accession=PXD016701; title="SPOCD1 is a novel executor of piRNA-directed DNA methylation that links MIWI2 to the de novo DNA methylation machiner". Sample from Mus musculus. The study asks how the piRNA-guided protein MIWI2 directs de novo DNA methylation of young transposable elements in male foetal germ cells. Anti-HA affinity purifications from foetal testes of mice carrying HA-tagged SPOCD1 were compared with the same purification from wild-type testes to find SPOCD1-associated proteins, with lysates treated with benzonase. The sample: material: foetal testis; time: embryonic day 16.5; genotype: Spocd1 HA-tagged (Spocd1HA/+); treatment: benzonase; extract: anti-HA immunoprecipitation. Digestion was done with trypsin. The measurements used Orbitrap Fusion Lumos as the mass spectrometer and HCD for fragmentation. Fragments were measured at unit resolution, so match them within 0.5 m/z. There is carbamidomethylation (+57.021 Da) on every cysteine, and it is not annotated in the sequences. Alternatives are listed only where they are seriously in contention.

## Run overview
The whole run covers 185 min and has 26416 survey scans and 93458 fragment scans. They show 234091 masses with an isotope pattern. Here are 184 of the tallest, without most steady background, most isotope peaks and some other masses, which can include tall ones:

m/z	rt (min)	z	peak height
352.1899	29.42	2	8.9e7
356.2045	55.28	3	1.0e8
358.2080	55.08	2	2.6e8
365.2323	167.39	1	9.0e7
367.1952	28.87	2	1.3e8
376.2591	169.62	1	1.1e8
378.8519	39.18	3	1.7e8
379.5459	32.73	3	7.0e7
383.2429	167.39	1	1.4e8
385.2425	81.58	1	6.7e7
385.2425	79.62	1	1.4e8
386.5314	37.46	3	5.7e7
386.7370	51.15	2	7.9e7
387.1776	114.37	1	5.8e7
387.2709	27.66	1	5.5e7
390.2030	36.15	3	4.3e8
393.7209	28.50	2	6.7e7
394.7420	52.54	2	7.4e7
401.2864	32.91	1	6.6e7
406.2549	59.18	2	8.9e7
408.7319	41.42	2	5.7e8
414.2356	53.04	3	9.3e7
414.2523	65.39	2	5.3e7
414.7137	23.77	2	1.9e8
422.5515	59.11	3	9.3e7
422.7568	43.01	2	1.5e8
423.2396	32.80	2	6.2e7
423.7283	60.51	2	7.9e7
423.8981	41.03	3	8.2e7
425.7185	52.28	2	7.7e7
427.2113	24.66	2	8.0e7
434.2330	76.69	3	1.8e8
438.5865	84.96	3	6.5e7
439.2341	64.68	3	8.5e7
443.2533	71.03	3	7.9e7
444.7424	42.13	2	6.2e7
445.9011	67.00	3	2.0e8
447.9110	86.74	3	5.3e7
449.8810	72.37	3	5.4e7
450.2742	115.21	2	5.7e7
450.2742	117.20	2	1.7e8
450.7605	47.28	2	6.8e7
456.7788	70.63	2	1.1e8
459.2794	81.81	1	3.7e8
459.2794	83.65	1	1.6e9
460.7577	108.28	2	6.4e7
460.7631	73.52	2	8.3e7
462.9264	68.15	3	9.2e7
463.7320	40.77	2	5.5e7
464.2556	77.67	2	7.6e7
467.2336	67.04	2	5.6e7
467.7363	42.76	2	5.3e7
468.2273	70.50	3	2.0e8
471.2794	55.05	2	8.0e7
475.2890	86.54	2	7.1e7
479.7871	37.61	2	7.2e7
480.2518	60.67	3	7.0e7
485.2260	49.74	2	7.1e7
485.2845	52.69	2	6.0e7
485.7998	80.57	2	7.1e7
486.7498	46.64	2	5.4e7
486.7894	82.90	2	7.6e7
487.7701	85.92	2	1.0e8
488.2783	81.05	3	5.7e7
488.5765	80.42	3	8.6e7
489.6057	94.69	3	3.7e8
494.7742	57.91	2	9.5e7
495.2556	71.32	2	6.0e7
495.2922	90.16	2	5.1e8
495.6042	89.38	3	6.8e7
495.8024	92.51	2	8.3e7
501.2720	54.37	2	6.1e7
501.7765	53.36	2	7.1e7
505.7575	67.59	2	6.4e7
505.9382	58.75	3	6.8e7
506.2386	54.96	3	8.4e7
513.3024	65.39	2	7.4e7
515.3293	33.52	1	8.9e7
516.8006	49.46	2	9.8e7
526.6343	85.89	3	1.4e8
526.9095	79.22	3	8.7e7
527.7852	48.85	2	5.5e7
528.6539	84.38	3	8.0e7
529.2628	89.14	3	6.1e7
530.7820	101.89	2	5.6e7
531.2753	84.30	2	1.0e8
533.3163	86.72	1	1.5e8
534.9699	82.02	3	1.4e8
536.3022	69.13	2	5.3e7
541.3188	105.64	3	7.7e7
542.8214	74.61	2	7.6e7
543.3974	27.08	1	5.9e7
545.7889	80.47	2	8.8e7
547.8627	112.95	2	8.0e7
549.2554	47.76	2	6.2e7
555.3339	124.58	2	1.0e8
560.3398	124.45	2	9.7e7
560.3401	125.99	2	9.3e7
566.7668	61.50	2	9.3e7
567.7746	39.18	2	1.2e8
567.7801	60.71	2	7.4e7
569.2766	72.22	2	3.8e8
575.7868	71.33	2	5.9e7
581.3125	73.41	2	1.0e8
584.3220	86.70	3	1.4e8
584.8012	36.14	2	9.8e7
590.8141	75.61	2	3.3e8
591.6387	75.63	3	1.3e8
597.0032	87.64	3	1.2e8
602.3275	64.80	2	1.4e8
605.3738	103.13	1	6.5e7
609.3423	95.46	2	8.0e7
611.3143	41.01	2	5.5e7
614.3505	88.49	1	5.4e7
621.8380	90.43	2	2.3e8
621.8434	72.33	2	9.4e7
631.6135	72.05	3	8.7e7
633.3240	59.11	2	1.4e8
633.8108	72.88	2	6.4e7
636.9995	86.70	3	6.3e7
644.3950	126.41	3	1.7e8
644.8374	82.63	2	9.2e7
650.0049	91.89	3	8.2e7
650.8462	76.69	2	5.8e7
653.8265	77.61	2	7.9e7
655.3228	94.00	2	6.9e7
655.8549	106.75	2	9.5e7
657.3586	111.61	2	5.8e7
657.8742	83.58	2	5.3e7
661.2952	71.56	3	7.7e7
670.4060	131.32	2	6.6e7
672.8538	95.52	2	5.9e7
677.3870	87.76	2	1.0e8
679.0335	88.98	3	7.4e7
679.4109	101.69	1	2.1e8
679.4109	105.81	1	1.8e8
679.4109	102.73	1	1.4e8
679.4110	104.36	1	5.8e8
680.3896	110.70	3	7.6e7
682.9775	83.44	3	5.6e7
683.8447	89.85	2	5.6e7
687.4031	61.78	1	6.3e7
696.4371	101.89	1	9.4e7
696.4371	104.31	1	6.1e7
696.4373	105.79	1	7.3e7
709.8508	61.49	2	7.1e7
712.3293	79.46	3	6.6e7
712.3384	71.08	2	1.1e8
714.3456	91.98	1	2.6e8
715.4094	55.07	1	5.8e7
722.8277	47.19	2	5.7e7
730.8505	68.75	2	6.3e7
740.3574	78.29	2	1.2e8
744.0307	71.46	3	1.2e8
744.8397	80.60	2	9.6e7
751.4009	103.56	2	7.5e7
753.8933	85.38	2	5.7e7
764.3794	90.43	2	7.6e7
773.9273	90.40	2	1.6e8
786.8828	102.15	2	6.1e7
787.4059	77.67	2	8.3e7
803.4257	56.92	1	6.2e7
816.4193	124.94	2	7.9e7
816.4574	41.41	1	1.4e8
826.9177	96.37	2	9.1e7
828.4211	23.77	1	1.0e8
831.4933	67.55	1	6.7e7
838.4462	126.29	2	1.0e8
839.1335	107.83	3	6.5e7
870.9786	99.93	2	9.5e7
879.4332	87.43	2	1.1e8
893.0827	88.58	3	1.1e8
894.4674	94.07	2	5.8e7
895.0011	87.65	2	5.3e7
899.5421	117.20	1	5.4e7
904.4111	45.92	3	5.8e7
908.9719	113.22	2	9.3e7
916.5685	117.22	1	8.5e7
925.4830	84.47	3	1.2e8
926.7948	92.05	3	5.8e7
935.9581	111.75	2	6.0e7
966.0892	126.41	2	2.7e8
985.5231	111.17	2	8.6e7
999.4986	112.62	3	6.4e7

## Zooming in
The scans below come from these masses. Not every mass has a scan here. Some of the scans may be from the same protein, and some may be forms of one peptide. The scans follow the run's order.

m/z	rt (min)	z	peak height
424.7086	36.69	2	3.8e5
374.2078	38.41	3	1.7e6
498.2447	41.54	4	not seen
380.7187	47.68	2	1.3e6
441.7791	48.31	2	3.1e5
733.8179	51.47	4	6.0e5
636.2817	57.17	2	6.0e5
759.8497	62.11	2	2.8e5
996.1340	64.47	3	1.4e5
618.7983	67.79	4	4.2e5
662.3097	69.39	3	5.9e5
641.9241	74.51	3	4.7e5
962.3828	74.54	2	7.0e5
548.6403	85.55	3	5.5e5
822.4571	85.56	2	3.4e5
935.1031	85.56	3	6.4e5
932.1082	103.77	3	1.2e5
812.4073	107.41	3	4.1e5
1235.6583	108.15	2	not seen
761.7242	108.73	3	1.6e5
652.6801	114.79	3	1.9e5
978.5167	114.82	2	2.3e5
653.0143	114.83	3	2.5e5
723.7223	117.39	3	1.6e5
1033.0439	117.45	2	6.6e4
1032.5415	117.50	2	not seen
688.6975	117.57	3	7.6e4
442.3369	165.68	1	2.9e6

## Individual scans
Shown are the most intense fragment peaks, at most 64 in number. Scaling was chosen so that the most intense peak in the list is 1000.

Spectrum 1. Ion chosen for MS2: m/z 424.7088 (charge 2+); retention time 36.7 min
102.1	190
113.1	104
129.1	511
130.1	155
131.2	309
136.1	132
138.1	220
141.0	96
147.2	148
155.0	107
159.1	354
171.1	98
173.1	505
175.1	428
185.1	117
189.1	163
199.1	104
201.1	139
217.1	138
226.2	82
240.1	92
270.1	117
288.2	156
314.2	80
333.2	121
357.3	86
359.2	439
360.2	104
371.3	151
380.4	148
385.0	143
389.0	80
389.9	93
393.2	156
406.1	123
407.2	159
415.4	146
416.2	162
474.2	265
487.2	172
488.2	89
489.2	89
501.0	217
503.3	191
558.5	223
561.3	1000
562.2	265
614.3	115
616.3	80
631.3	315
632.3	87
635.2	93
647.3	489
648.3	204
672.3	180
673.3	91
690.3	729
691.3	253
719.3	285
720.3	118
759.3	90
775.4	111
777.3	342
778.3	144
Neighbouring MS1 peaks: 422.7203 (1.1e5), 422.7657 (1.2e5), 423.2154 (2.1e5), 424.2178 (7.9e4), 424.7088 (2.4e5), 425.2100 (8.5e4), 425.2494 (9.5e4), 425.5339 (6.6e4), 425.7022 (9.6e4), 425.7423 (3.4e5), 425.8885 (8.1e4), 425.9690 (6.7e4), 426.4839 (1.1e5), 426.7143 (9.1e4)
Fragment matches: 175.1 -> y1 +R; 359.2 -> y3 +AL; 474.2 -> y4 +D; 561.3 -> y5 +S; 690.3 -> y6 +E; 777.3 -> y7 +S; 389.0 -> y7^2+; 159.1 -> b2 +AS; 672.3 -> y6-18; 759.3 -> y7-18; 141.0 -> b2-18; 131.2 -> a2; 270.1 -> y2-18 or b3-18; 288.2 -> y2 or b3; 360.2 -> y3 M+1; 562.2 -> y5 M+1; 691.3 -> y6 M+1; 778.3 -> y7 M+1
Likeliest peptide: ASESDALR - near certain
Source protein: Eukaryotic translation initiation factor 4 gamma 3 (Eif4g3, Q80XI3)

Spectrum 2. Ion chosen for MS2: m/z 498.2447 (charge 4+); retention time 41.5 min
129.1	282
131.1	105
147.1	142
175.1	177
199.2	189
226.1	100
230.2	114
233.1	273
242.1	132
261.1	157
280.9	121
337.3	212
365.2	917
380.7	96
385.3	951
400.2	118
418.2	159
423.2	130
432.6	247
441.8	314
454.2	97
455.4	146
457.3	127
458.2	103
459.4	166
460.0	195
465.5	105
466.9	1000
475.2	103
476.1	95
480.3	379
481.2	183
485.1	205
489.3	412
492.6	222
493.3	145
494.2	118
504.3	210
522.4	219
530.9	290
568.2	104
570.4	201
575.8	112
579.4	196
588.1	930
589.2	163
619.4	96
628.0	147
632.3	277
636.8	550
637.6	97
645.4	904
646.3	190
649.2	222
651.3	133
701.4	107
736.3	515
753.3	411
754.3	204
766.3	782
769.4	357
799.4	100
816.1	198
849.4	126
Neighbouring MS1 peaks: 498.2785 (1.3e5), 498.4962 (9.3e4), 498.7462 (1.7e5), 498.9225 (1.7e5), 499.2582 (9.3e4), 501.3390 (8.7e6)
Fragment matches: 175.1 -> y1 +R; 459.4 -> y3 +QR; 466.9 -> y7^2+; 530.9 -> y8^2+ +Q; 645.4 -> y10^2+ +DN; 816.1 -> y13^2+ +DLL; 475.2 -> b5; 701.4 -> b7 +LL; 766.3 -> b14^2+; 570.4 -> b6-18 or y4-18
Likeliest peptide: GSSKDLLDNQSQEEQRR - near certain
Source protein: Eukaryotic translation initiation factor 4 gamma 3 (Eif4g3, Q80XI3)

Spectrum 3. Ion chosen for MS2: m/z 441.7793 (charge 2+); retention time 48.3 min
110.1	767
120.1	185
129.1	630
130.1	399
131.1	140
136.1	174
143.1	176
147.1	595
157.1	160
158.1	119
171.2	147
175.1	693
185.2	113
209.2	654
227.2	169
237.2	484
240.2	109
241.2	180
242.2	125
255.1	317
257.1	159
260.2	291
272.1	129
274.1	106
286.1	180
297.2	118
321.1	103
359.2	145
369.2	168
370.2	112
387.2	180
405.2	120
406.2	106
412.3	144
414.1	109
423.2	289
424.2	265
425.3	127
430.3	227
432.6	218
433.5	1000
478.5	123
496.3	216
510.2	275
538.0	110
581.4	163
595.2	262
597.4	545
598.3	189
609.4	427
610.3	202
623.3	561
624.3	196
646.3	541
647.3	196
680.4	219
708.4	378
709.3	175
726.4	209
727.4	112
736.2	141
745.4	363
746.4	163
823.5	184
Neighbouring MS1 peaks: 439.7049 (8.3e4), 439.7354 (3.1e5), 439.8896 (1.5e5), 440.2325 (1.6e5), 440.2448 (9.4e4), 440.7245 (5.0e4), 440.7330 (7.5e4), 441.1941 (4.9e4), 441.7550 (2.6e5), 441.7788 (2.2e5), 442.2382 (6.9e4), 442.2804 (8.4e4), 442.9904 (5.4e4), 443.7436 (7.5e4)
Fragment matches: 175.1 -> y1 +R; 274.1 -> y2 +V; 387.2 -> y3 +L; 597.4 -> y5 +PL; 726.4 -> y6 +E; 286.1 -> b2 +RE; 496.3 -> b4 +PL; 609.4 -> b5 +L; 708.4 -> b6 +V; 157.1 -> y1-18; 257.1 -> y2-17; 369.2 -> y3-18; 129.1 -> a1; 598.3 -> y5 M+1; 610.3 -> b5 M+1; 709.3 -> b6 M+1; 727.4 -> y6 M+1
Likeliest peptide: REPLLVR - near certain
Source protein: 3-hydroxy-3-methylglutaryl-coenzyme A reductase (Hmgcr, Q01237)

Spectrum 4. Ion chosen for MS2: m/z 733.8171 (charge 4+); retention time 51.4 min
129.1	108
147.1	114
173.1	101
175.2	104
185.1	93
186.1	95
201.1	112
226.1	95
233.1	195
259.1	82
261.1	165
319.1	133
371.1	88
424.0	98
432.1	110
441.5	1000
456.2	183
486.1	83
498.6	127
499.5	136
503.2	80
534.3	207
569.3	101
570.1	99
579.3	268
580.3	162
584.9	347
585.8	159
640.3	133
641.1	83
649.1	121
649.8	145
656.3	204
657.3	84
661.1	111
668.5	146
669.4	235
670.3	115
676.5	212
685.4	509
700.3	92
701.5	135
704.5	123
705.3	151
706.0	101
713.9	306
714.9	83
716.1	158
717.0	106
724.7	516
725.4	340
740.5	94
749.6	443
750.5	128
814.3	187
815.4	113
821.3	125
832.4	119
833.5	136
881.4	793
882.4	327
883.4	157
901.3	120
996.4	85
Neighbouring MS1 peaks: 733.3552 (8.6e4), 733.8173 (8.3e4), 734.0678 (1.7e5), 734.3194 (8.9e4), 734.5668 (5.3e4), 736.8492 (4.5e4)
Fragment matches: 175.2 -> y1 +R; 319.1 -> y3 +SG; 456.2 -> y4 +H; 569.3 -> y5 +L; 656.3 -> y6 +S; 881.4 -> y8 +PQ; 441.5 -> y8^2+; 996.4 -> y9 +D; 534.3 -> y10^2+ +A; 584.9 -> y11^2+ +T; 713.9 -> y13^2+ +EE; 749.6 -> y14^2+ +A; 261.1 -> b2 +EM; 832.4 -> b7; 371.1 -> b3-18; 486.1 -> b4-18; 685.4 -> b6-18; 814.3 -> b7-18; 233.1 -> a2; 901.3 -> b8-18 or b25^3+; 657.3 -> y6 M+1; 815.4 -> b7-18 M+1; 882.4 -> y8 M+1
Likeliest peptide: EMQDKAESESDGQAEETADPQSLHSGR - near certain
Source protein: Eukaryotic translation initiation factor 4 gamma 3 (Eif4g3, Q80XI3)

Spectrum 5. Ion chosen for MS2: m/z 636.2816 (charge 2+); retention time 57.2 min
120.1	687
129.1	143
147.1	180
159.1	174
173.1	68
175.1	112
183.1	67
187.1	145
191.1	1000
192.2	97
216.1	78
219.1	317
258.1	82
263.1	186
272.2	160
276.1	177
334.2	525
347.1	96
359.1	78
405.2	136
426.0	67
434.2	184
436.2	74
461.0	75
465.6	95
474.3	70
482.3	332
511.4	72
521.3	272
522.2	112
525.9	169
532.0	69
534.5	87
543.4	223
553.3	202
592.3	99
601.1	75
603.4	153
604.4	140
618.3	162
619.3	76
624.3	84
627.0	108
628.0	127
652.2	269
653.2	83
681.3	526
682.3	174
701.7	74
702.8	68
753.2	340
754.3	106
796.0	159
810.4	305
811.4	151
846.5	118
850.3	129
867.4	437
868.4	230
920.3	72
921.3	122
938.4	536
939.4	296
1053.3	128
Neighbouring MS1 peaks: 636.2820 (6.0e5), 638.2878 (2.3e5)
Fragment matches: 147.1 -> y1 +K; 276.1 -> y2 +E; 347.1 -> y3 +A; 434.2 -> y4 +S; 521.3 -> y5 +S; 652.2 -> y6 +M; 753.2 -> y7 +T; 867.4 -> y8 +N; 938.4 -> y9 +A; 1053.3 -> y10 +D; 219.1 -> b2 +AF; 334.2 -> b3 +D; 405.2 -> b4 +A; 129.1 -> y1-18; 258.1 -> y2-18; 850.3 -> y8-17; 920.3 -> y9-18; 921.3 -> y9-17; 191.1 -> a2; 120.1 -> F immonium; 522.2 -> y5 M+1; 653.2 -> y6 M+1; 754.3 -> y7 M+1; 868.4 -> y8 M+1; 939.4 -> y9 M+1
Likeliest peptide: AFDANTMSSAEK - near certain
Source protein: E3 ubiquitin-protein ligase Midline-1 (Mid1, O70583)

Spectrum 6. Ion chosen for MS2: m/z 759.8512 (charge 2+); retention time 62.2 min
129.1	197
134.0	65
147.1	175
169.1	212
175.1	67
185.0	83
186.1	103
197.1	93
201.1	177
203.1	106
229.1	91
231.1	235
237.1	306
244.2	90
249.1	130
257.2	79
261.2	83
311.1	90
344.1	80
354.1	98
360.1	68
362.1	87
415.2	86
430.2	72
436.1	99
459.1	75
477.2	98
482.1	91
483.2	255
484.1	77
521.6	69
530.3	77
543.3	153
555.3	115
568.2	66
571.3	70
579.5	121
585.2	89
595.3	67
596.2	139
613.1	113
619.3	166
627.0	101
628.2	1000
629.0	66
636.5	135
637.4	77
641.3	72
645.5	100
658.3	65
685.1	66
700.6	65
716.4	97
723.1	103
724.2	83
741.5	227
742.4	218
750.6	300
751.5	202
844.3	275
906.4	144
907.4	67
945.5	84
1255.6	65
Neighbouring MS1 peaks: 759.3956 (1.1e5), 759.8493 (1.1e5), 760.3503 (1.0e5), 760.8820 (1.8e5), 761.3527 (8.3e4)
Fragment matches: 134.0 -> y1 +D; 249.1 -> y2 +D; 477.2 -> y4 +LD; 906.4 -> y8; 186.1 -> b2 +QG; 257.2 -> b3 +A; 613.1 -> b6 +NEI; 741.5 -> b7 +K; 231.1 -> y2-18; 459.1 -> y4-18; 530.3 -> y5-18; 169.1 -> b2-17; 354.1 -> b4-17; 482.1 -> b5-18; 483.2 -> b5-17; 595.3 -> b6-18; 596.2 -> b6-17; 229.1 -> a3; 585.2 -> a6; 484.1 -> b5-17 M+1; 907.4 -> y8 M+1
Likeliest peptide: QGANEIKTEALDDD - very likely
Source protein: Homeobox-containing protein 1 (Hmbox1, Q8BJA3)

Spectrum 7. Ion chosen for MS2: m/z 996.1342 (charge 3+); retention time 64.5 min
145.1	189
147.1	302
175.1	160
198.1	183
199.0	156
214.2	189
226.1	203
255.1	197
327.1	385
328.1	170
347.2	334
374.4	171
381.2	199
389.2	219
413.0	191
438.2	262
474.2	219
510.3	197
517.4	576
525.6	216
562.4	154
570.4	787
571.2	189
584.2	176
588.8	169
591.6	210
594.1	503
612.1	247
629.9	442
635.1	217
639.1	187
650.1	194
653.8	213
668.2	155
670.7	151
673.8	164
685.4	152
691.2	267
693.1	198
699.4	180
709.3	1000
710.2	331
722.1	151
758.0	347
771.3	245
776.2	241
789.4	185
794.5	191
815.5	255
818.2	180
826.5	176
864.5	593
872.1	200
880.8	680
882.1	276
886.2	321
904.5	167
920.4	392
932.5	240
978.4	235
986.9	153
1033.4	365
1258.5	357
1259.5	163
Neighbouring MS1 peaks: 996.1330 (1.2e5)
Fragment matches: 175.1 -> y1 +R; 776.2 -> y7; 1033.4 -> y9 +PC; 517.4 -> y9^2+; 1258.5 -> y11 +PQ; 629.9 -> y11^2+; 709.3 -> b7; 758.0 -> b15^2+; 864.5 -> b17^2+ +NV; 691.2 -> b7-18; 699.4 -> b14-18^2+; 145.1 -> a2; 381.2 -> a4; 438.2 -> a5; 594.1 -> b12^2+ or b6; 710.2 -> b7 M+1; 1259.5 -> y11 M+1
Likeliest peptide: ATVHGQDPPGEPTQVNVPQPCNSSNQAR via the M+1 peak - very likely
Source protein: ATP-dependent DNA helicase Q4 (Recql4, Q75NR7)

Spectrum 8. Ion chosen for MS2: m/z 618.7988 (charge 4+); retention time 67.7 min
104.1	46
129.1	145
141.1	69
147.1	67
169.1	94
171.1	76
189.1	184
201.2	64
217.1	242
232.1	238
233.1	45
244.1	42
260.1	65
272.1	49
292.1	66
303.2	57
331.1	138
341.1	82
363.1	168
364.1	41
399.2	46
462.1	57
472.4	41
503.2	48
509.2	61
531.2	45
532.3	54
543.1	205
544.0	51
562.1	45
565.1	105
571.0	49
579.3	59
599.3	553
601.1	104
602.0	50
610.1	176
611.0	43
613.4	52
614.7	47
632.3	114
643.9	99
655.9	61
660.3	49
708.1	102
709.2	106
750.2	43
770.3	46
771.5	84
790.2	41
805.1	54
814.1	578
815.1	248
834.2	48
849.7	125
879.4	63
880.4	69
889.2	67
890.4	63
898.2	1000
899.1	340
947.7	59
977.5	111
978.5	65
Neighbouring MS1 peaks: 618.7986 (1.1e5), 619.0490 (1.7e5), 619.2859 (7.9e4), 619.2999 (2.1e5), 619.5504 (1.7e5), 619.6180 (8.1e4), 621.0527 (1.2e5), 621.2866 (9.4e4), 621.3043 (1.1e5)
Fragment matches: 147.1 -> y1 +K; 303.2 -> y2 +R; 531.2 -> y4 +VE; 643.9 -> y11^2+; 708.1 -> y12^2+ +K; 814.1 -> y14^2+ +PD; 543.1 -> y14^3+; 849.7 -> y15^2+ +A; 898.2 -> y16^2+ +P; 599.3 -> y16^3+; 947.7 -> y17^2+ +V; 632.3 -> y17^3+; 709.2 -> y19^3+ +CA; 217.1 -> b2 +SE; 579.3 -> b5 +MCA; 129.1 -> y1-18; 771.5 -> y6-18; 189.1 -> a2; 104.1 -> M immonium
Likeliest peptide: SEMCAVPAPDKPALSEEEVERK - near certain
Source protein: Eukaryotic translation initiation factor 4 gamma 3 (Eif4g3, Q80XI3)

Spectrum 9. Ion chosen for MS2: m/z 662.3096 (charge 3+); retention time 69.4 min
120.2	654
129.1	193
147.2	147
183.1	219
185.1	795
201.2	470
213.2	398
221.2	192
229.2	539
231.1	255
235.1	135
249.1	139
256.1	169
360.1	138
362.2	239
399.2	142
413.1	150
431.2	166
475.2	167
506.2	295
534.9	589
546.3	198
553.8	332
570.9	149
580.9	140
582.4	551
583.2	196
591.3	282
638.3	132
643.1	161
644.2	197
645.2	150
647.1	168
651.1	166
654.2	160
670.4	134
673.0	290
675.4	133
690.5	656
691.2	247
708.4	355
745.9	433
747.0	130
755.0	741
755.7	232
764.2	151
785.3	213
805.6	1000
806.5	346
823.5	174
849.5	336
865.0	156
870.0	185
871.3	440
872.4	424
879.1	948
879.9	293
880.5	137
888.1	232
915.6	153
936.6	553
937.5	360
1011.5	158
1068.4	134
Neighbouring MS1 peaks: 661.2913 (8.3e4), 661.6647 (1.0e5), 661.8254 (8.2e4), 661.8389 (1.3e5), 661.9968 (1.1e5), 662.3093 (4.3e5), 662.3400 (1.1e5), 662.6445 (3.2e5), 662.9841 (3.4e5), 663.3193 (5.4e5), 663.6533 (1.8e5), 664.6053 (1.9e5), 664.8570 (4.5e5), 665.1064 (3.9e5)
Fragment matches: 147.2 -> y1 +K; 362.2 -> y3 +SK; 475.2 -> y4 +L; 546.3 -> y5 +A; 675.4 -> y6 +E; 849.5 -> y8 +SS; 553.8 -> y10^2+ +PC; 582.4 -> y11^2+ +G; 690.5 -> y13^2+ +SE; 755.0 -> y14^2+ +E; 805.6 -> y15^2+ +T; 879.1 -> y16^2+ +F; 936.6 -> y17^2+ +D; 229.2 -> b2 +LD; 755.7 -> b14^2+; 129.1 -> y1-18; 201.2 -> a2; 647.1 -> y12^2+ or b12-18^2+; 120.2 -> F immonium
Likeliest peptide: LDFTESEGPCSSEALSKK - near certain
Source protein: Eukaryotic translation initiation factor 4 gamma 3 (Eif4g3, Q80XI3)

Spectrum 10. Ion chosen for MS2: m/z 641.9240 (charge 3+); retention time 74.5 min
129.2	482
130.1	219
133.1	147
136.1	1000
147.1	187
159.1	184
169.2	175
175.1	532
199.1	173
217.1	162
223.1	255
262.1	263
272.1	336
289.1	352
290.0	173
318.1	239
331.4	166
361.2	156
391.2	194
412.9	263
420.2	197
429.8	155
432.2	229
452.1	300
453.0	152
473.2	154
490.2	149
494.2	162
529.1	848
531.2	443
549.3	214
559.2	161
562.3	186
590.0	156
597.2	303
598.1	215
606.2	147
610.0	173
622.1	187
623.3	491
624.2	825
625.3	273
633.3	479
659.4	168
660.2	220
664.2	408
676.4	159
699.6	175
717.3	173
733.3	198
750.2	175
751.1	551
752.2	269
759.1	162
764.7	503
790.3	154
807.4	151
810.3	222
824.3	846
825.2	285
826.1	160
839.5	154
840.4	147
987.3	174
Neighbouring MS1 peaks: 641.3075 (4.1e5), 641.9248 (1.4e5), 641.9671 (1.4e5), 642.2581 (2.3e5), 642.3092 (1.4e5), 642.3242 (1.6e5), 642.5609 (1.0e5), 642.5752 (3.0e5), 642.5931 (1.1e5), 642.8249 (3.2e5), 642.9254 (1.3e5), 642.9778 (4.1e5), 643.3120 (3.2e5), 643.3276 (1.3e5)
Fragment matches: 147.1 -> y1 +K; 420.2 -> y3 +CL; 549.3 -> y4 +E; 664.2 -> y5 +D; 824.3 -> y6 +C; 412.9 -> y6^2+; 987.3 -> y7 +Y; 494.2 -> y7^2+; 262.1 -> b2 +TC; 361.2 -> b3 +V; 622.1 -> b5 +TC; 751.1 -> b6 +E; 733.3 -> b6-18; 136.1 -> Y immonium; 752.2 -> b6 M+1; 825.2 -> y6 M+1
Likeliest peptide: TCVTCEVSYCDECLK - near certain
Source protein: E3 ubiquitin-protein ligase Midline-1 (Mid1, O70583)

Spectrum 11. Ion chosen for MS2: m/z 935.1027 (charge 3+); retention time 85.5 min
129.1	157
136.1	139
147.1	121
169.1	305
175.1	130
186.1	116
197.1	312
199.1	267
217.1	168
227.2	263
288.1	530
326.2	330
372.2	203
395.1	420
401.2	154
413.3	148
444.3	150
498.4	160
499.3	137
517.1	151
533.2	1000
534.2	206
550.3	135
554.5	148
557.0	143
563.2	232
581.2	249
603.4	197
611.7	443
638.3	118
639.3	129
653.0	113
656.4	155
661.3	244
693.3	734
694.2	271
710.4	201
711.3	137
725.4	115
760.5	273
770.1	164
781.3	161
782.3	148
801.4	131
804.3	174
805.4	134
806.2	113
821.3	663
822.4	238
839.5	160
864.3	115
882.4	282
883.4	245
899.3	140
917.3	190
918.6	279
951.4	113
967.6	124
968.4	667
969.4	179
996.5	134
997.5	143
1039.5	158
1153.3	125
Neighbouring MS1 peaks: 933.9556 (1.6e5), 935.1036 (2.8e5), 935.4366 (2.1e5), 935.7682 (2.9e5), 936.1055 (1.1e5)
Fragment matches: 175.1 -> y1 +R; 533.2 -> y4 +PTC; 693.3 -> y5 +C; 821.3 -> y6 +Q; 968.4 -> y7 +F; 1039.5 -> y8 +A; 227.2 -> b2 +IL; 326.2 -> b3 +V; 413.3 -> b4 +S; 550.3 -> b5 +H; 710.4 -> b6 +C; 781.3 -> b7 +A; 882.4 -> b8 +T; 996.5 -> b9 +N; 563.2 -> b10^2+ +E; 611.7 -> b11^2+ +P; 661.3 -> b12^2+ +V; 918.6 -> b17^2+; 760.5 -> b14-18^2+; 199.1 -> a2; 534.2 -> y4 M+1; 694.2 -> y5 M+1; 822.4 -> y6 M+1; 969.4 -> y7 M+1
Likeliest peptide: ILVSHCATNEPVESINAFQCPTCR - near certain
Source protein: E3 ubiquitin-protein ligase Midline-1 (Mid1, O70583)

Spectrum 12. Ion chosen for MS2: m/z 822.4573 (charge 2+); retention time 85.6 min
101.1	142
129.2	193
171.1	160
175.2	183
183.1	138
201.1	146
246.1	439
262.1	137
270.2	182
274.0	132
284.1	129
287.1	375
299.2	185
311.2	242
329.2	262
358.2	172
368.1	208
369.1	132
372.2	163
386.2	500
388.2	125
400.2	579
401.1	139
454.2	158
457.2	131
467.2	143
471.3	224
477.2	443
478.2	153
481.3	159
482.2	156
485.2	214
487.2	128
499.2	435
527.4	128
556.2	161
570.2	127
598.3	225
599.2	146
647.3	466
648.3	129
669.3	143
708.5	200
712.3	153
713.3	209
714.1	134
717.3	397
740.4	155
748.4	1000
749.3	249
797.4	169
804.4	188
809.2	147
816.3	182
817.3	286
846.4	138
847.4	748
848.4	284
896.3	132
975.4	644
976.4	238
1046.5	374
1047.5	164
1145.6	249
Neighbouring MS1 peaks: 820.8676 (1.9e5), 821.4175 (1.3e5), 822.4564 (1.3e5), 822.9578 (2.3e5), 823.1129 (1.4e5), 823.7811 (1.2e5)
Fragment matches: 175.2 -> y1 +R; 262.1 -> y2 +S; 477.2 -> y4 +SQ; 647.3 -> y6 +GI; 748.4 -> y7 +T; 847.4 -> y8 +V; 975.4 -> y9 +Q; 1046.5 -> y10 +A; 1145.6 -> y11 +V; 201.1 -> b2 +IS; 329.2 -> b3 +Q; 400.2 -> b4 +A; 499.2 -> b5 +V; 598.3 -> b6 +V; 669.3 -> b7 +A; 797.4 -> b8 +Q; 183.1 -> b2-18; 311.2 -> b3-18; 481.3 -> b5-18; 471.3 -> a5; 570.2 -> a6; 372.2 -> a4 or y3-18; 401.1 -> b4 M+1; 478.2 -> y4 M+1; 648.3 -> y6 M+1; 749.3 -> y7 M+1; 848.4 -> y8 M+1; 976.4 -> y9 M+1; 1047.5 -> y10 M+1
Likeliest peptide: ISQAVVAQVTGISQSR - near certain
Source protein: Homeobox-containing protein 1 (Hmbox1, Q8BJA3)

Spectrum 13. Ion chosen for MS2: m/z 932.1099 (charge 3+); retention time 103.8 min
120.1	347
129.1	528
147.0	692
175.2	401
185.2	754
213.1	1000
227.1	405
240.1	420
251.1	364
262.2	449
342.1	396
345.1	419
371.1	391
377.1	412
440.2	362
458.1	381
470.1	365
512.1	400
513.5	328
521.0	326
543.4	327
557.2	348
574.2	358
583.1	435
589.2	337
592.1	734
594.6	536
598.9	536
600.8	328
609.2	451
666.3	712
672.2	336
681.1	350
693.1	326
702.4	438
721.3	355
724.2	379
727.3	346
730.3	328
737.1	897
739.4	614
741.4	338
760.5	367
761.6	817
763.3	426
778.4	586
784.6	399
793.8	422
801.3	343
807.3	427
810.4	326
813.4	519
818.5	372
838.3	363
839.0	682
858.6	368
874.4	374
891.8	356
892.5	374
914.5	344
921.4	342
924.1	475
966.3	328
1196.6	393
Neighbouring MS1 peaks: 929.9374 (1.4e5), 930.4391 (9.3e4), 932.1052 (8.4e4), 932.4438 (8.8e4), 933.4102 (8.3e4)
Fragment matches: 175.2 -> y1 +R; 262.2 -> y2 +S; 512.1 -> y4 +HL; 609.2 -> y5 +P; 666.3 -> y6 +G; 1196.6 -> y10; 727.3 -> y12^2+ +QE; 763.3 -> y13^2+ +A; 213.1 -> b2 +VL; 342.1 -> b3 +E; 470.1 -> b4 +Q; 557.2 -> b5 +S; 741.4 -> b7 +LA; 185.2 -> a2; 891.8 -> y15^2+ or b17^2+
Likeliest peptide: VLEQSLAEAAEEAQEPSCWGPHLSR - near certain
Source protein: ATP-dependent DNA helicase Q4 (Recql4, Q75NR7)

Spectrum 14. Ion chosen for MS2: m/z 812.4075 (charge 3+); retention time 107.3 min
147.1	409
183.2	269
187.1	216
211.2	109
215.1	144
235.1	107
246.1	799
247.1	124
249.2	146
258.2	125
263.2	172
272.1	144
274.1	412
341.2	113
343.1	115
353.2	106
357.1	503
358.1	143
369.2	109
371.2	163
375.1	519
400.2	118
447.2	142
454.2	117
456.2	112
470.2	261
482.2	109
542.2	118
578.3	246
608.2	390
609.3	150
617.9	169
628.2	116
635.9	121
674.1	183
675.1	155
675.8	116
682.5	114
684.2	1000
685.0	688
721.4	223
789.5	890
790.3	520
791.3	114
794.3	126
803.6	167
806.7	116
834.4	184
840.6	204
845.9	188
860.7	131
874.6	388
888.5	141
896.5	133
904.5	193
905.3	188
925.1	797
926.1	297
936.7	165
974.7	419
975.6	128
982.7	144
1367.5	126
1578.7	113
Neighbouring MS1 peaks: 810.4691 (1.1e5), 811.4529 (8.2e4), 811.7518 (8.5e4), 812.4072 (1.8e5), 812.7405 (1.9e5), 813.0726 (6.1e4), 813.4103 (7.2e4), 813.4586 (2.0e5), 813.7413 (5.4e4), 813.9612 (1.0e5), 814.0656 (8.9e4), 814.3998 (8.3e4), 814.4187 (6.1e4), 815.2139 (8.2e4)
Fragment matches: 272.1 -> y2 +RP; 400.2 -> y3 +Q; 578.3 -> y9^2+; 635.9 -> y10^2+ +D; 1367.5 -> y11 +P; 684.2 -> y11^2+; 789.5 -> y13^2+ +PI; 845.9 -> y14^2+ +L; 874.6 -> y15^2+ +G; 925.1 -> y16^2+ +T; 974.7 -> y17^2+ +V; 274.1 -> b2 +CL; 375.1 -> b3 +T; 357.1 -> b3-18; 470.2 -> b4-18; 840.6 -> b8-18; 246.1 -> a2; 806.7 -> precursor-18^3+; 358.1 -> b3-18 M+1
Likeliest peptide: CLTIVTGLPIPDHLDCTEQRP - near certain
Source protein: E3 ubiquitin-protein ligase Midline-1 (Mid1, O70583)

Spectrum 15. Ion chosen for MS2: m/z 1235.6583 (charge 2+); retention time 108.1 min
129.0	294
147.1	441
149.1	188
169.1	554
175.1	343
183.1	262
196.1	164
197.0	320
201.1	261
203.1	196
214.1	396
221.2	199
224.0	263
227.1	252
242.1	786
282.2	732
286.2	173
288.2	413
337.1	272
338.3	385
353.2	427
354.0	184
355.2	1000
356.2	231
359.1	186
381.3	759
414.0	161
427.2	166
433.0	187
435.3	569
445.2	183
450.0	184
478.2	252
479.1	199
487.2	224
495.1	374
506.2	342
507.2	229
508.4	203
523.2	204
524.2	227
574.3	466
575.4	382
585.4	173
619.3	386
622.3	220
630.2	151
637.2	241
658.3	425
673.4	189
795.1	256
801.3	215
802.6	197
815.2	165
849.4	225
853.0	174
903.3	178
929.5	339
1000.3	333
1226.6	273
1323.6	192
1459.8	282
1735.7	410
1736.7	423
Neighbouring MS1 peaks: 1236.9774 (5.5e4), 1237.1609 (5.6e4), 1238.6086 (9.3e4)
Fragment matches: 175.1 -> y1 +R; 288.2 -> y2 +I; 359.1 -> y3 +A; 487.2 -> y4 +Q; 574.3 -> y5 +S; 673.4 -> y6 +V; 801.3 -> y7 +Q; 929.5 -> y8 +Q; 622.3 -> y12^2+; 1735.7 -> y16; 242.1 -> b2 +QL; 355.2 -> b3 +I; 523.2 -> b5 +PA; 849.4 -> b8 +LVN; 224.0 -> b2-18; 337.1 -> b3-18; 338.3 -> b3-17; 435.3 -> b4-17; 506.2 -> b5-17; 1323.6 -> b13-18; 214.1 -> a2; 356.2 -> b3 M+1; 1736.7 -> y16 M+1
Likeliest peptide: QLIPALVNYSQGGEAQQVSQAIR - near certain
Source protein: Vacuolar protein sorting-associated protein 18 homolog (Vps18, Q8R307)

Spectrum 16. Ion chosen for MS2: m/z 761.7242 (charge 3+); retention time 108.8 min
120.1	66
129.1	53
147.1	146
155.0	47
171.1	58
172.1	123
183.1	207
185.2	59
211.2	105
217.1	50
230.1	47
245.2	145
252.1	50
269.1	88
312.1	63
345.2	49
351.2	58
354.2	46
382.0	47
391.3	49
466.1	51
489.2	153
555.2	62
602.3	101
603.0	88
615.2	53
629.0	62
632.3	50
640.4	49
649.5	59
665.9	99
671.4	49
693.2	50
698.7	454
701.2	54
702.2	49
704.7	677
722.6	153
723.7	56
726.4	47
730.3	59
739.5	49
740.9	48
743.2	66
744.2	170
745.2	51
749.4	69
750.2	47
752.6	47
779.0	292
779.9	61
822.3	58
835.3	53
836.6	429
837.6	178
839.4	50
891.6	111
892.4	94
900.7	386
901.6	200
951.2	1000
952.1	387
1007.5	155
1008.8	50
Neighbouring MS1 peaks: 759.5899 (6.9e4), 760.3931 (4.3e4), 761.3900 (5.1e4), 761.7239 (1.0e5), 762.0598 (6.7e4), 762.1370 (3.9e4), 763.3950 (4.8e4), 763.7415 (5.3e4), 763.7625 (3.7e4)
Fragment matches: 489.2 -> y4; 245.2 -> y4^2+; 701.2 -> y6 +PD; 665.9 -> y11^2+; 722.6 -> y12^2+ +L; 779.0 -> y13^2+ +I; 836.6 -> y14^2+ +D; 900.7 -> y15^2+ +Q; 951.2 -> y16^2+ +T; 1007.5 -> y17^2+ +L; 704.7 -> y18^3+ +P; 172.1 -> b2 +GN; 269.1 -> b3 +P; 382.0 -> b4 +L; 726.4 -> b7 +TQD; 839.4 -> b8 +I; 891.6 -> y15-18^2+; 155.0 -> b2-17; 252.1 -> b3-17; 466.1 -> b5-17
Likeliest peptide: GNPLTQDILNLCLEPDGTRR via the M+1 peak - near certain
Source protein: Isoform 2 of CCR4-NOT transcription complex subunit 6 (Cnot6, Q8K3P5-2) (or a close relative)

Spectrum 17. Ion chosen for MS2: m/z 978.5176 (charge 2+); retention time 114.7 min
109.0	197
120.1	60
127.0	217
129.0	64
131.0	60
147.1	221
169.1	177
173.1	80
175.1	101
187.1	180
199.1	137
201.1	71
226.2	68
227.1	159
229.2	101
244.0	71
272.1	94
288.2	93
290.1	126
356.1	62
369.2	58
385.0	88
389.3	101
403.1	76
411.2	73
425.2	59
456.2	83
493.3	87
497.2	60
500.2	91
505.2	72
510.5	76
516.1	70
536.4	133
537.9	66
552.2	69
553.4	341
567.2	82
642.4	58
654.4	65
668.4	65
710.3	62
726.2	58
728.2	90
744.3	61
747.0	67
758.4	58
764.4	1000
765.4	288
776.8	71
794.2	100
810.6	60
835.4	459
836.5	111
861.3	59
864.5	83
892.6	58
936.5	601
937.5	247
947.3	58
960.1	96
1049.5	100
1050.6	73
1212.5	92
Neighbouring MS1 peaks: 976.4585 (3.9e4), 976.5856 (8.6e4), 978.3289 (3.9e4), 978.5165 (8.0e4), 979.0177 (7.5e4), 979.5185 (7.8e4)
Fragment matches: 175.1 -> y1 +R; 288.2 -> y2 +I; 456.2 -> y4 +PA; 553.4 -> y5 +P; 764.4 -> y7 +PN; 835.4 -> y8 +A; 936.5 -> y9 +T; 1049.5 -> y10 +L; 227.1 -> b2 +LL; 356.1 -> b3 +E; 516.1 -> b4 +C; 744.3 -> b6 +LD; 726.2 -> b6-18; 199.1 -> a2; 765.4 -> y7 M+1; 836.5 -> y8 M+1; 937.5 -> y9 M+1; 1050.6 -> y10 M+1
Likeliest peptide: LLECLDYLTAPNPPAIR - near certain
Source protein: E3 ubiquitin-protein ligase Midline-1 (Mid1, O70583)

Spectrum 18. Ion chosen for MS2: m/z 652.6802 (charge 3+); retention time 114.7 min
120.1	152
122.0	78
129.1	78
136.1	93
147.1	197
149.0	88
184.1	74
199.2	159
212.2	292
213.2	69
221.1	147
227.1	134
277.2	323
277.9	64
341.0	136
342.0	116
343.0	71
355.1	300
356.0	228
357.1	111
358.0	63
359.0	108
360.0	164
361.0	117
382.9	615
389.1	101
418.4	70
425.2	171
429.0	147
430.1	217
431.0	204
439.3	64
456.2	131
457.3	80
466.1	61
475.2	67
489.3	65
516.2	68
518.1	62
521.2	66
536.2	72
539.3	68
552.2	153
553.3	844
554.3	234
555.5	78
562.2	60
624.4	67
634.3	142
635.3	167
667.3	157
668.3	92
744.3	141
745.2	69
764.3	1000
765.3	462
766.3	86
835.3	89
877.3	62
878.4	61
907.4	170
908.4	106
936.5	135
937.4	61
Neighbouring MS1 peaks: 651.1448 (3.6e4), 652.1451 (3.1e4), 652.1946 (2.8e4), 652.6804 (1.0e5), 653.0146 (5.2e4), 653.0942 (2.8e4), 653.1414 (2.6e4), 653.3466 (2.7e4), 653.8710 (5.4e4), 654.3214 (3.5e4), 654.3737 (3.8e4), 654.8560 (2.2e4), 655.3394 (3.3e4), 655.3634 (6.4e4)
The same neutral mass as scan 17, in a different charge state and at about the same time. Shared peaks include that scan's b2, b4, b6, y4, y5, y7, y8 and y9.
Fragment matches: 359.0 -> y3 +AIR; 456.2 -> y4 +P; 553.3 -> y5 +P; 277.2 -> y5^2+; 667.3 -> y6 +N; 764.3 -> y7 +P; 382.9 -> y7^2+; 835.3 -> y8 +A; 418.4 -> y8^2+; 936.5 -> y9 +T; 227.1 -> b2 +LL; 516.2 -> b4 +EC; 744.3 -> b6 +LD; 907.4 -> b7 +Y; 439.3 -> y4-17; 536.2 -> y5-17; 552.2 -> b9-18^2+; 199.2 -> a2; 136.1 -> Y immonium; 554.3 -> y5 M+1; 745.2 -> b6 M+1; 765.3 -> y7 M+1; 908.4 -> b7 M+1; 937.4 -> y9 M+1
Likeliest peptide: LLECLDYLTAPNPPAIR - near certain
Source protein: E3 ubiquitin-protein ligase Midline-1 (Mid1, O70583)

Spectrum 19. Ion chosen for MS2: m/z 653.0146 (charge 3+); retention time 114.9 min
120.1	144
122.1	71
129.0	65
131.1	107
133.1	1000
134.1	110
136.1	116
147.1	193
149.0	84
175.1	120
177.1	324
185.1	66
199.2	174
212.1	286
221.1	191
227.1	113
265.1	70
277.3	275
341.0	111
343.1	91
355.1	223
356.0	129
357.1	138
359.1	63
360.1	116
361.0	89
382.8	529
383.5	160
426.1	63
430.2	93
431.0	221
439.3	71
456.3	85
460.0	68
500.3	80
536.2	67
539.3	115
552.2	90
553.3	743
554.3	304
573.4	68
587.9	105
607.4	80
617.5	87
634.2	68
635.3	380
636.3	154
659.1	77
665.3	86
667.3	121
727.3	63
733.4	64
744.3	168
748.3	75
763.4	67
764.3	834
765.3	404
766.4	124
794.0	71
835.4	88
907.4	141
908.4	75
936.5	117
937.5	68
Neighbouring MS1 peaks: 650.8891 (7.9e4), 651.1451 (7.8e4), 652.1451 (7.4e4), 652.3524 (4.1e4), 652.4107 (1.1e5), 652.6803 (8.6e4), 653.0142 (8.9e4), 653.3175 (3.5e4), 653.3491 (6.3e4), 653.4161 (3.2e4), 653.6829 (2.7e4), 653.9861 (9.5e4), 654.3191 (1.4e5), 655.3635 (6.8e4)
Fragment matches: 175.1 -> y1 +R; 359.1 -> y3 +AI; 456.3 -> y4 +P; 553.3 -> y5 +P; 277.3 -> y5^2+; 667.3 -> y6 +N; 764.3 -> y7 +P; 382.8 -> y7^2+; 835.4 -> y8 +A; 936.5 -> y9 +T; 227.1 -> b2 +LL; 744.3 -> b6; 907.4 -> b7 +Y; 439.3 -> y4-17; 536.2 -> y5-17; 552.2 -> b9-18^2+; 587.9 -> b10-18^2+; 199.2 -> a2; 136.1 -> Y immonium; 554.3 -> y5 M+1; 765.3 -> y7 M+1; 908.4 -> b7 M+1; 937.5 -> y9 M+1
Likeliest peptide: LLECLDYLTAPNPPAIR via the M+1 peak - near certain
Source protein: E3 ubiquitin-protein ligase Midline-1 (Mid1, O70583)

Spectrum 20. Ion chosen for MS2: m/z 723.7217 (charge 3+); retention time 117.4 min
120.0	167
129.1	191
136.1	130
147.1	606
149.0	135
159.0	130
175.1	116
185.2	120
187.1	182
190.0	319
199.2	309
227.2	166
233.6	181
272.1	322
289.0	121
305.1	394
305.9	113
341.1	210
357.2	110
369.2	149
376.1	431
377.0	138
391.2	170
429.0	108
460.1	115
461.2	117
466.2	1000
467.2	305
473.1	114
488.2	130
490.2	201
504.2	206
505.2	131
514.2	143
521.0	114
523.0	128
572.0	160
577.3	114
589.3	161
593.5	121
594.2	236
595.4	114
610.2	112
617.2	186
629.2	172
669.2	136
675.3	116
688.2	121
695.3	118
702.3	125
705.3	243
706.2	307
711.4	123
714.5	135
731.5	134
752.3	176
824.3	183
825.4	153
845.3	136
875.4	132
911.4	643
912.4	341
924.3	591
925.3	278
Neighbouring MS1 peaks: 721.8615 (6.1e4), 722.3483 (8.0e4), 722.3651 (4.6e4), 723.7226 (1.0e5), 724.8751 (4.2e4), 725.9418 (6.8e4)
Fragment matches: 175.1 -> y1 +R; 272.1 -> y2 +P; 369.2 -> y3 +P; 185.2 -> y3^2+; 466.2 -> y4 +P; 233.6 -> y4^2+; 594.2 -> y5 +Q; 824.3 -> y7 +TE; 911.4 -> y8 +S; 341.1 -> b3 +LLN; 504.2 -> b4 +Y; 617.2 -> b5 +L; 705.3 -> y6-18; 199.2 -> a2; 589.3 -> a5; 136.1 -> Y immonium; 467.2 -> y4 M+1; 595.4 -> y5 M+1; 912.4 -> y8 M+1
Likeliest peptide: LLNYLLDNLSVSTEQPPPR - near certain
Source protein: Isoform 2 of CCR4-NOT transcription complex subunit 6 (Cnot6, Q8K3P5-2)

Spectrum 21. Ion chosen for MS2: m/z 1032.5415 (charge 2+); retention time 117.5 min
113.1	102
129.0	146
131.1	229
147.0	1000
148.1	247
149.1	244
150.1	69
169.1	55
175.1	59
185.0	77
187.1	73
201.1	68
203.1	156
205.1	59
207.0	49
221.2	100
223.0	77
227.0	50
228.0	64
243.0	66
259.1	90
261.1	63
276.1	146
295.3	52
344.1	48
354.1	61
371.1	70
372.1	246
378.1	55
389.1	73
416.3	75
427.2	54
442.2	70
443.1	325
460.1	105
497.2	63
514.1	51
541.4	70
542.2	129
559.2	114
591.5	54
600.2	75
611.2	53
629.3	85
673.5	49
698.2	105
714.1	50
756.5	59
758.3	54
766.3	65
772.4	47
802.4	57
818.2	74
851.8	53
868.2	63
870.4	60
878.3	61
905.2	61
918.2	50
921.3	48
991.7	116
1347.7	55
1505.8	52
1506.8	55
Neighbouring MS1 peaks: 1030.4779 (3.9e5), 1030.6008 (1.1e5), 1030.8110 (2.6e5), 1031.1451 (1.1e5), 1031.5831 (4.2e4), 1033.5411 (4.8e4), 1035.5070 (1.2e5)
Fragment matches: 175.1 -> y1 +R; 276.1 -> y2 +T; 758.3 -> y7; 1347.7 -> y12; 1505.8 -> y14 +SA; 559.2 -> b5; 818.2 -> b8 +SAT; 541.4 -> b5-18; 629.3 -> b6-17; 259.1 -> b2-17 or y2-17; 372.1 -> b3-17 or y3-17; 443.1 -> b4-17 or y4-17; 460.1 -> b4 or y4; 542.2 -> b5-17 or y10^2+; 1506.8 -> y14 M+1
Likeliest peptide: QM(+15.99)LAVSATYPEVLANALTR - near certain
Source protein: Probable ATP-dependent RNA helicase DDX20 (Ddx20, Q9JJY4)

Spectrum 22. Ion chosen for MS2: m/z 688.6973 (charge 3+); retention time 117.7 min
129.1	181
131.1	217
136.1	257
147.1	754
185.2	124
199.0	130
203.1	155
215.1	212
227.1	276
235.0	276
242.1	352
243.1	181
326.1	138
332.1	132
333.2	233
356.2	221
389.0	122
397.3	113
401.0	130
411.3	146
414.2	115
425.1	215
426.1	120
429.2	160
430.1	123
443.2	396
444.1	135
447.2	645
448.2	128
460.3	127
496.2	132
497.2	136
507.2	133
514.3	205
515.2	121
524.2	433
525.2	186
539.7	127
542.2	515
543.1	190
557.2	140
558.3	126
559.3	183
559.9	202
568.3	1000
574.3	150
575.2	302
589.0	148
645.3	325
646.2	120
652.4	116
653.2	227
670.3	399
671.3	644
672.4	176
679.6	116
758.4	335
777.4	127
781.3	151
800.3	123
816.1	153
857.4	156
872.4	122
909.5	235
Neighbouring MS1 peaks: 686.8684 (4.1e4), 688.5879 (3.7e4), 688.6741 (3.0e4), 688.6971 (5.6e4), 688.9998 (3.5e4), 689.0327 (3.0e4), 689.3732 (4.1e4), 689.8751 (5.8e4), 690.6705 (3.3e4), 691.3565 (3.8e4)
Fragment matches: 574.3 -> y5; 645.3 -> y6 +A; 758.4 -> y7 +L; 857.4 -> y8 +V; 542.2 -> y10^2+ +PE; 559.3 -> b5; 800.3 -> b8-18; 389.0 -> b3 or y3; 443.2 -> b4-17 or y4-17; 460.3 -> y4 or b4; 136.1 -> Y immonium
Likeliest peptide: QM(+15.99)LAVSATYPEVLANALTR - near certain
Source protein: Probable ATP-dependent RNA helicase DDX20 (Ddx20, Q9JJY4)

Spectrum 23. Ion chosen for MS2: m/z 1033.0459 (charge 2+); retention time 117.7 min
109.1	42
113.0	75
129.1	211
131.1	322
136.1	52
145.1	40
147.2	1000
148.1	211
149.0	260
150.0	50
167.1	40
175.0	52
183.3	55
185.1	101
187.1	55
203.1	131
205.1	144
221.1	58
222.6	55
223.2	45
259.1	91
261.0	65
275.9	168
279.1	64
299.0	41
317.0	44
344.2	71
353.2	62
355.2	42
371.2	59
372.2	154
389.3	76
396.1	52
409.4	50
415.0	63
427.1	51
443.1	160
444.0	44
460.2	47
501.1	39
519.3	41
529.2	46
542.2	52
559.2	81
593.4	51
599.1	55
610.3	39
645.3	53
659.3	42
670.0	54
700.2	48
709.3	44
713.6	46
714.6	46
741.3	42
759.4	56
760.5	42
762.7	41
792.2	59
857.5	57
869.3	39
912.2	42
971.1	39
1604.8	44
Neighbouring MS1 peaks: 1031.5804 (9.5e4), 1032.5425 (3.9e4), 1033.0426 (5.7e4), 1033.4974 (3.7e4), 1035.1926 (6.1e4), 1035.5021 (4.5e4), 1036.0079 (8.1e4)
Fragment matches: 175.0 -> y1 +R; 645.3 -> y6; 857.5 -> y8 +VL; 559.2 -> b5; 741.3 -> y7-17; 443.1 -> b4-17; 542.2 -> b5-17; 700.2 -> b7-17; 259.1 -> b2-17 or y2-17; 275.9 -> b2 or y2; 372.2 -> b3-17 or y3-17; 136.1 -> Y immonium; 444.0 -> b4-17 M+1
Likeliest peptide: QM(+15.99)LAVSATYPEVLANALTR via the M+1 peak - very likely; alternatively QMLAVSATYP(+15.99)EVLANALTR via the M+1 peak - long shot
The fragments leave the site open.
Source protein: Probable ATP-dependent RNA helicase DDX20 (Ddx20, Q9JJY4)

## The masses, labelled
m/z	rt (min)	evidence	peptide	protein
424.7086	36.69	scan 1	ASESDALR	Eif4g3
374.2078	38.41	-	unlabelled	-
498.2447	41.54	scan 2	GSSKDLLDNQSQEEQRR	Eif4g3
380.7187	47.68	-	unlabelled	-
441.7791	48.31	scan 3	REPLLVR	Hmgcr
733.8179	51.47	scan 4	EMQDKAESESDGQAEETADPQSLHSGR	Eif4g3
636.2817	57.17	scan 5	AFDANTMSSAEK	Mid1
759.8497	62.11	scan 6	QGANEIKTEALDDD	Hmbox1
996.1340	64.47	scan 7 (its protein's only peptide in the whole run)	ATVHGQDPPGEPTQVNVPQPCNSSNQAR via the M+1 peak	Recql4 (rests on one peptide)
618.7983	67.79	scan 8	SEMCAVPAPDKPALSEEEVERK	Eif4g3
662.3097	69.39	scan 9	LDFTESEGPCSSEALSKK	Eif4g3
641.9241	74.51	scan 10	TCVTCEVSYCDECLK	Mid1
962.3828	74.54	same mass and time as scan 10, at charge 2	TCVTCEVSYCDECLK	Mid1
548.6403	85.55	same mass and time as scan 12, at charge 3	ISQAVVAQVTGISQSR	Hmbox1
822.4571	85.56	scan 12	ISQAVVAQVTGISQSR	Hmbox1
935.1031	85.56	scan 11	ILVSHCATNEPVESINAFQCPTCR	Mid1
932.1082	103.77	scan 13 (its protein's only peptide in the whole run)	VLEQSLAEAAEEAQEPSCWGPHLSR	Recql4 (rests on one peptide)
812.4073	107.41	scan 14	CLTIVTGLPIPDHLDCTEQRP	Mid1
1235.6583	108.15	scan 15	QLIPALVNYSQGGEAQQVSQAIR	Vps18
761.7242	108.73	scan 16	GNPLTQDILNLCLEPDGTRR via the M+1 peak	Cnot6 (or a close relative)
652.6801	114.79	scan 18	LLECLDYLTAPNPPAIR	Mid1
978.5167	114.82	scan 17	LLECLDYLTAPNPPAIR	Mid1
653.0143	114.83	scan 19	LLECLDYLTAPNPPAIR via the M+1 peak	Mid1
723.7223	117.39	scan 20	LLNYLLDNLSVSTEQPPPR	Cnot6
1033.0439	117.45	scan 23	QM(+15.99)LAVSATYPEVLANALTR via the M+1 peak (site uncertain)	Ddx20
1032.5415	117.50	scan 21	QM(+15.99)LAVSATYPEVLANALTR	Ddx20
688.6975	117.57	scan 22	QM(+15.99)LAVSATYPEVLANALTR	Ddx20
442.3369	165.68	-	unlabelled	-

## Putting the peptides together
- Scans 1, 2, 4, 8 and 9: 5 peptides of Eukaryotic translation initiation factor 4 gamma 3 (Eif4g3, Q80XI3). These scans cover residues 463-489, 1080-1087, 1149-1165, 1198-1219 and 1396-1413 of its 1579 residues.
- Scans 5, 10, 11, 14, 17, 18 and 19: 5 peptides of E3 ubiquitin-protein ligase Midline-1 (Mid1, O70583). These scans cover residues 37-60, 105-116, 133-147, 372-388 and 660-680 of its 680 residues.
- Scans 6 and 12: 2 peptides of Homeobox-containing protein 1 (Hmbox1, Q8BJA3). These scans cover residues 186-201 and 406-419 of its 419 residues.
- Scans 7 and 13: 2 peptides of ATP-dependent DNA helicase Q4 (Recql4, Q75NR7). These scans cover residues 61-85 and 294-321 of its 1216 residues.
- Scans 16 and 20: 2 peptides of Isoform 2 of CCR4-NOT transcription complex subunit 6 (Cnot6, Q8K3P5-2). These scans cover residues 129-167 of its 552 residues. 1 of the peptides could also come from a close relative.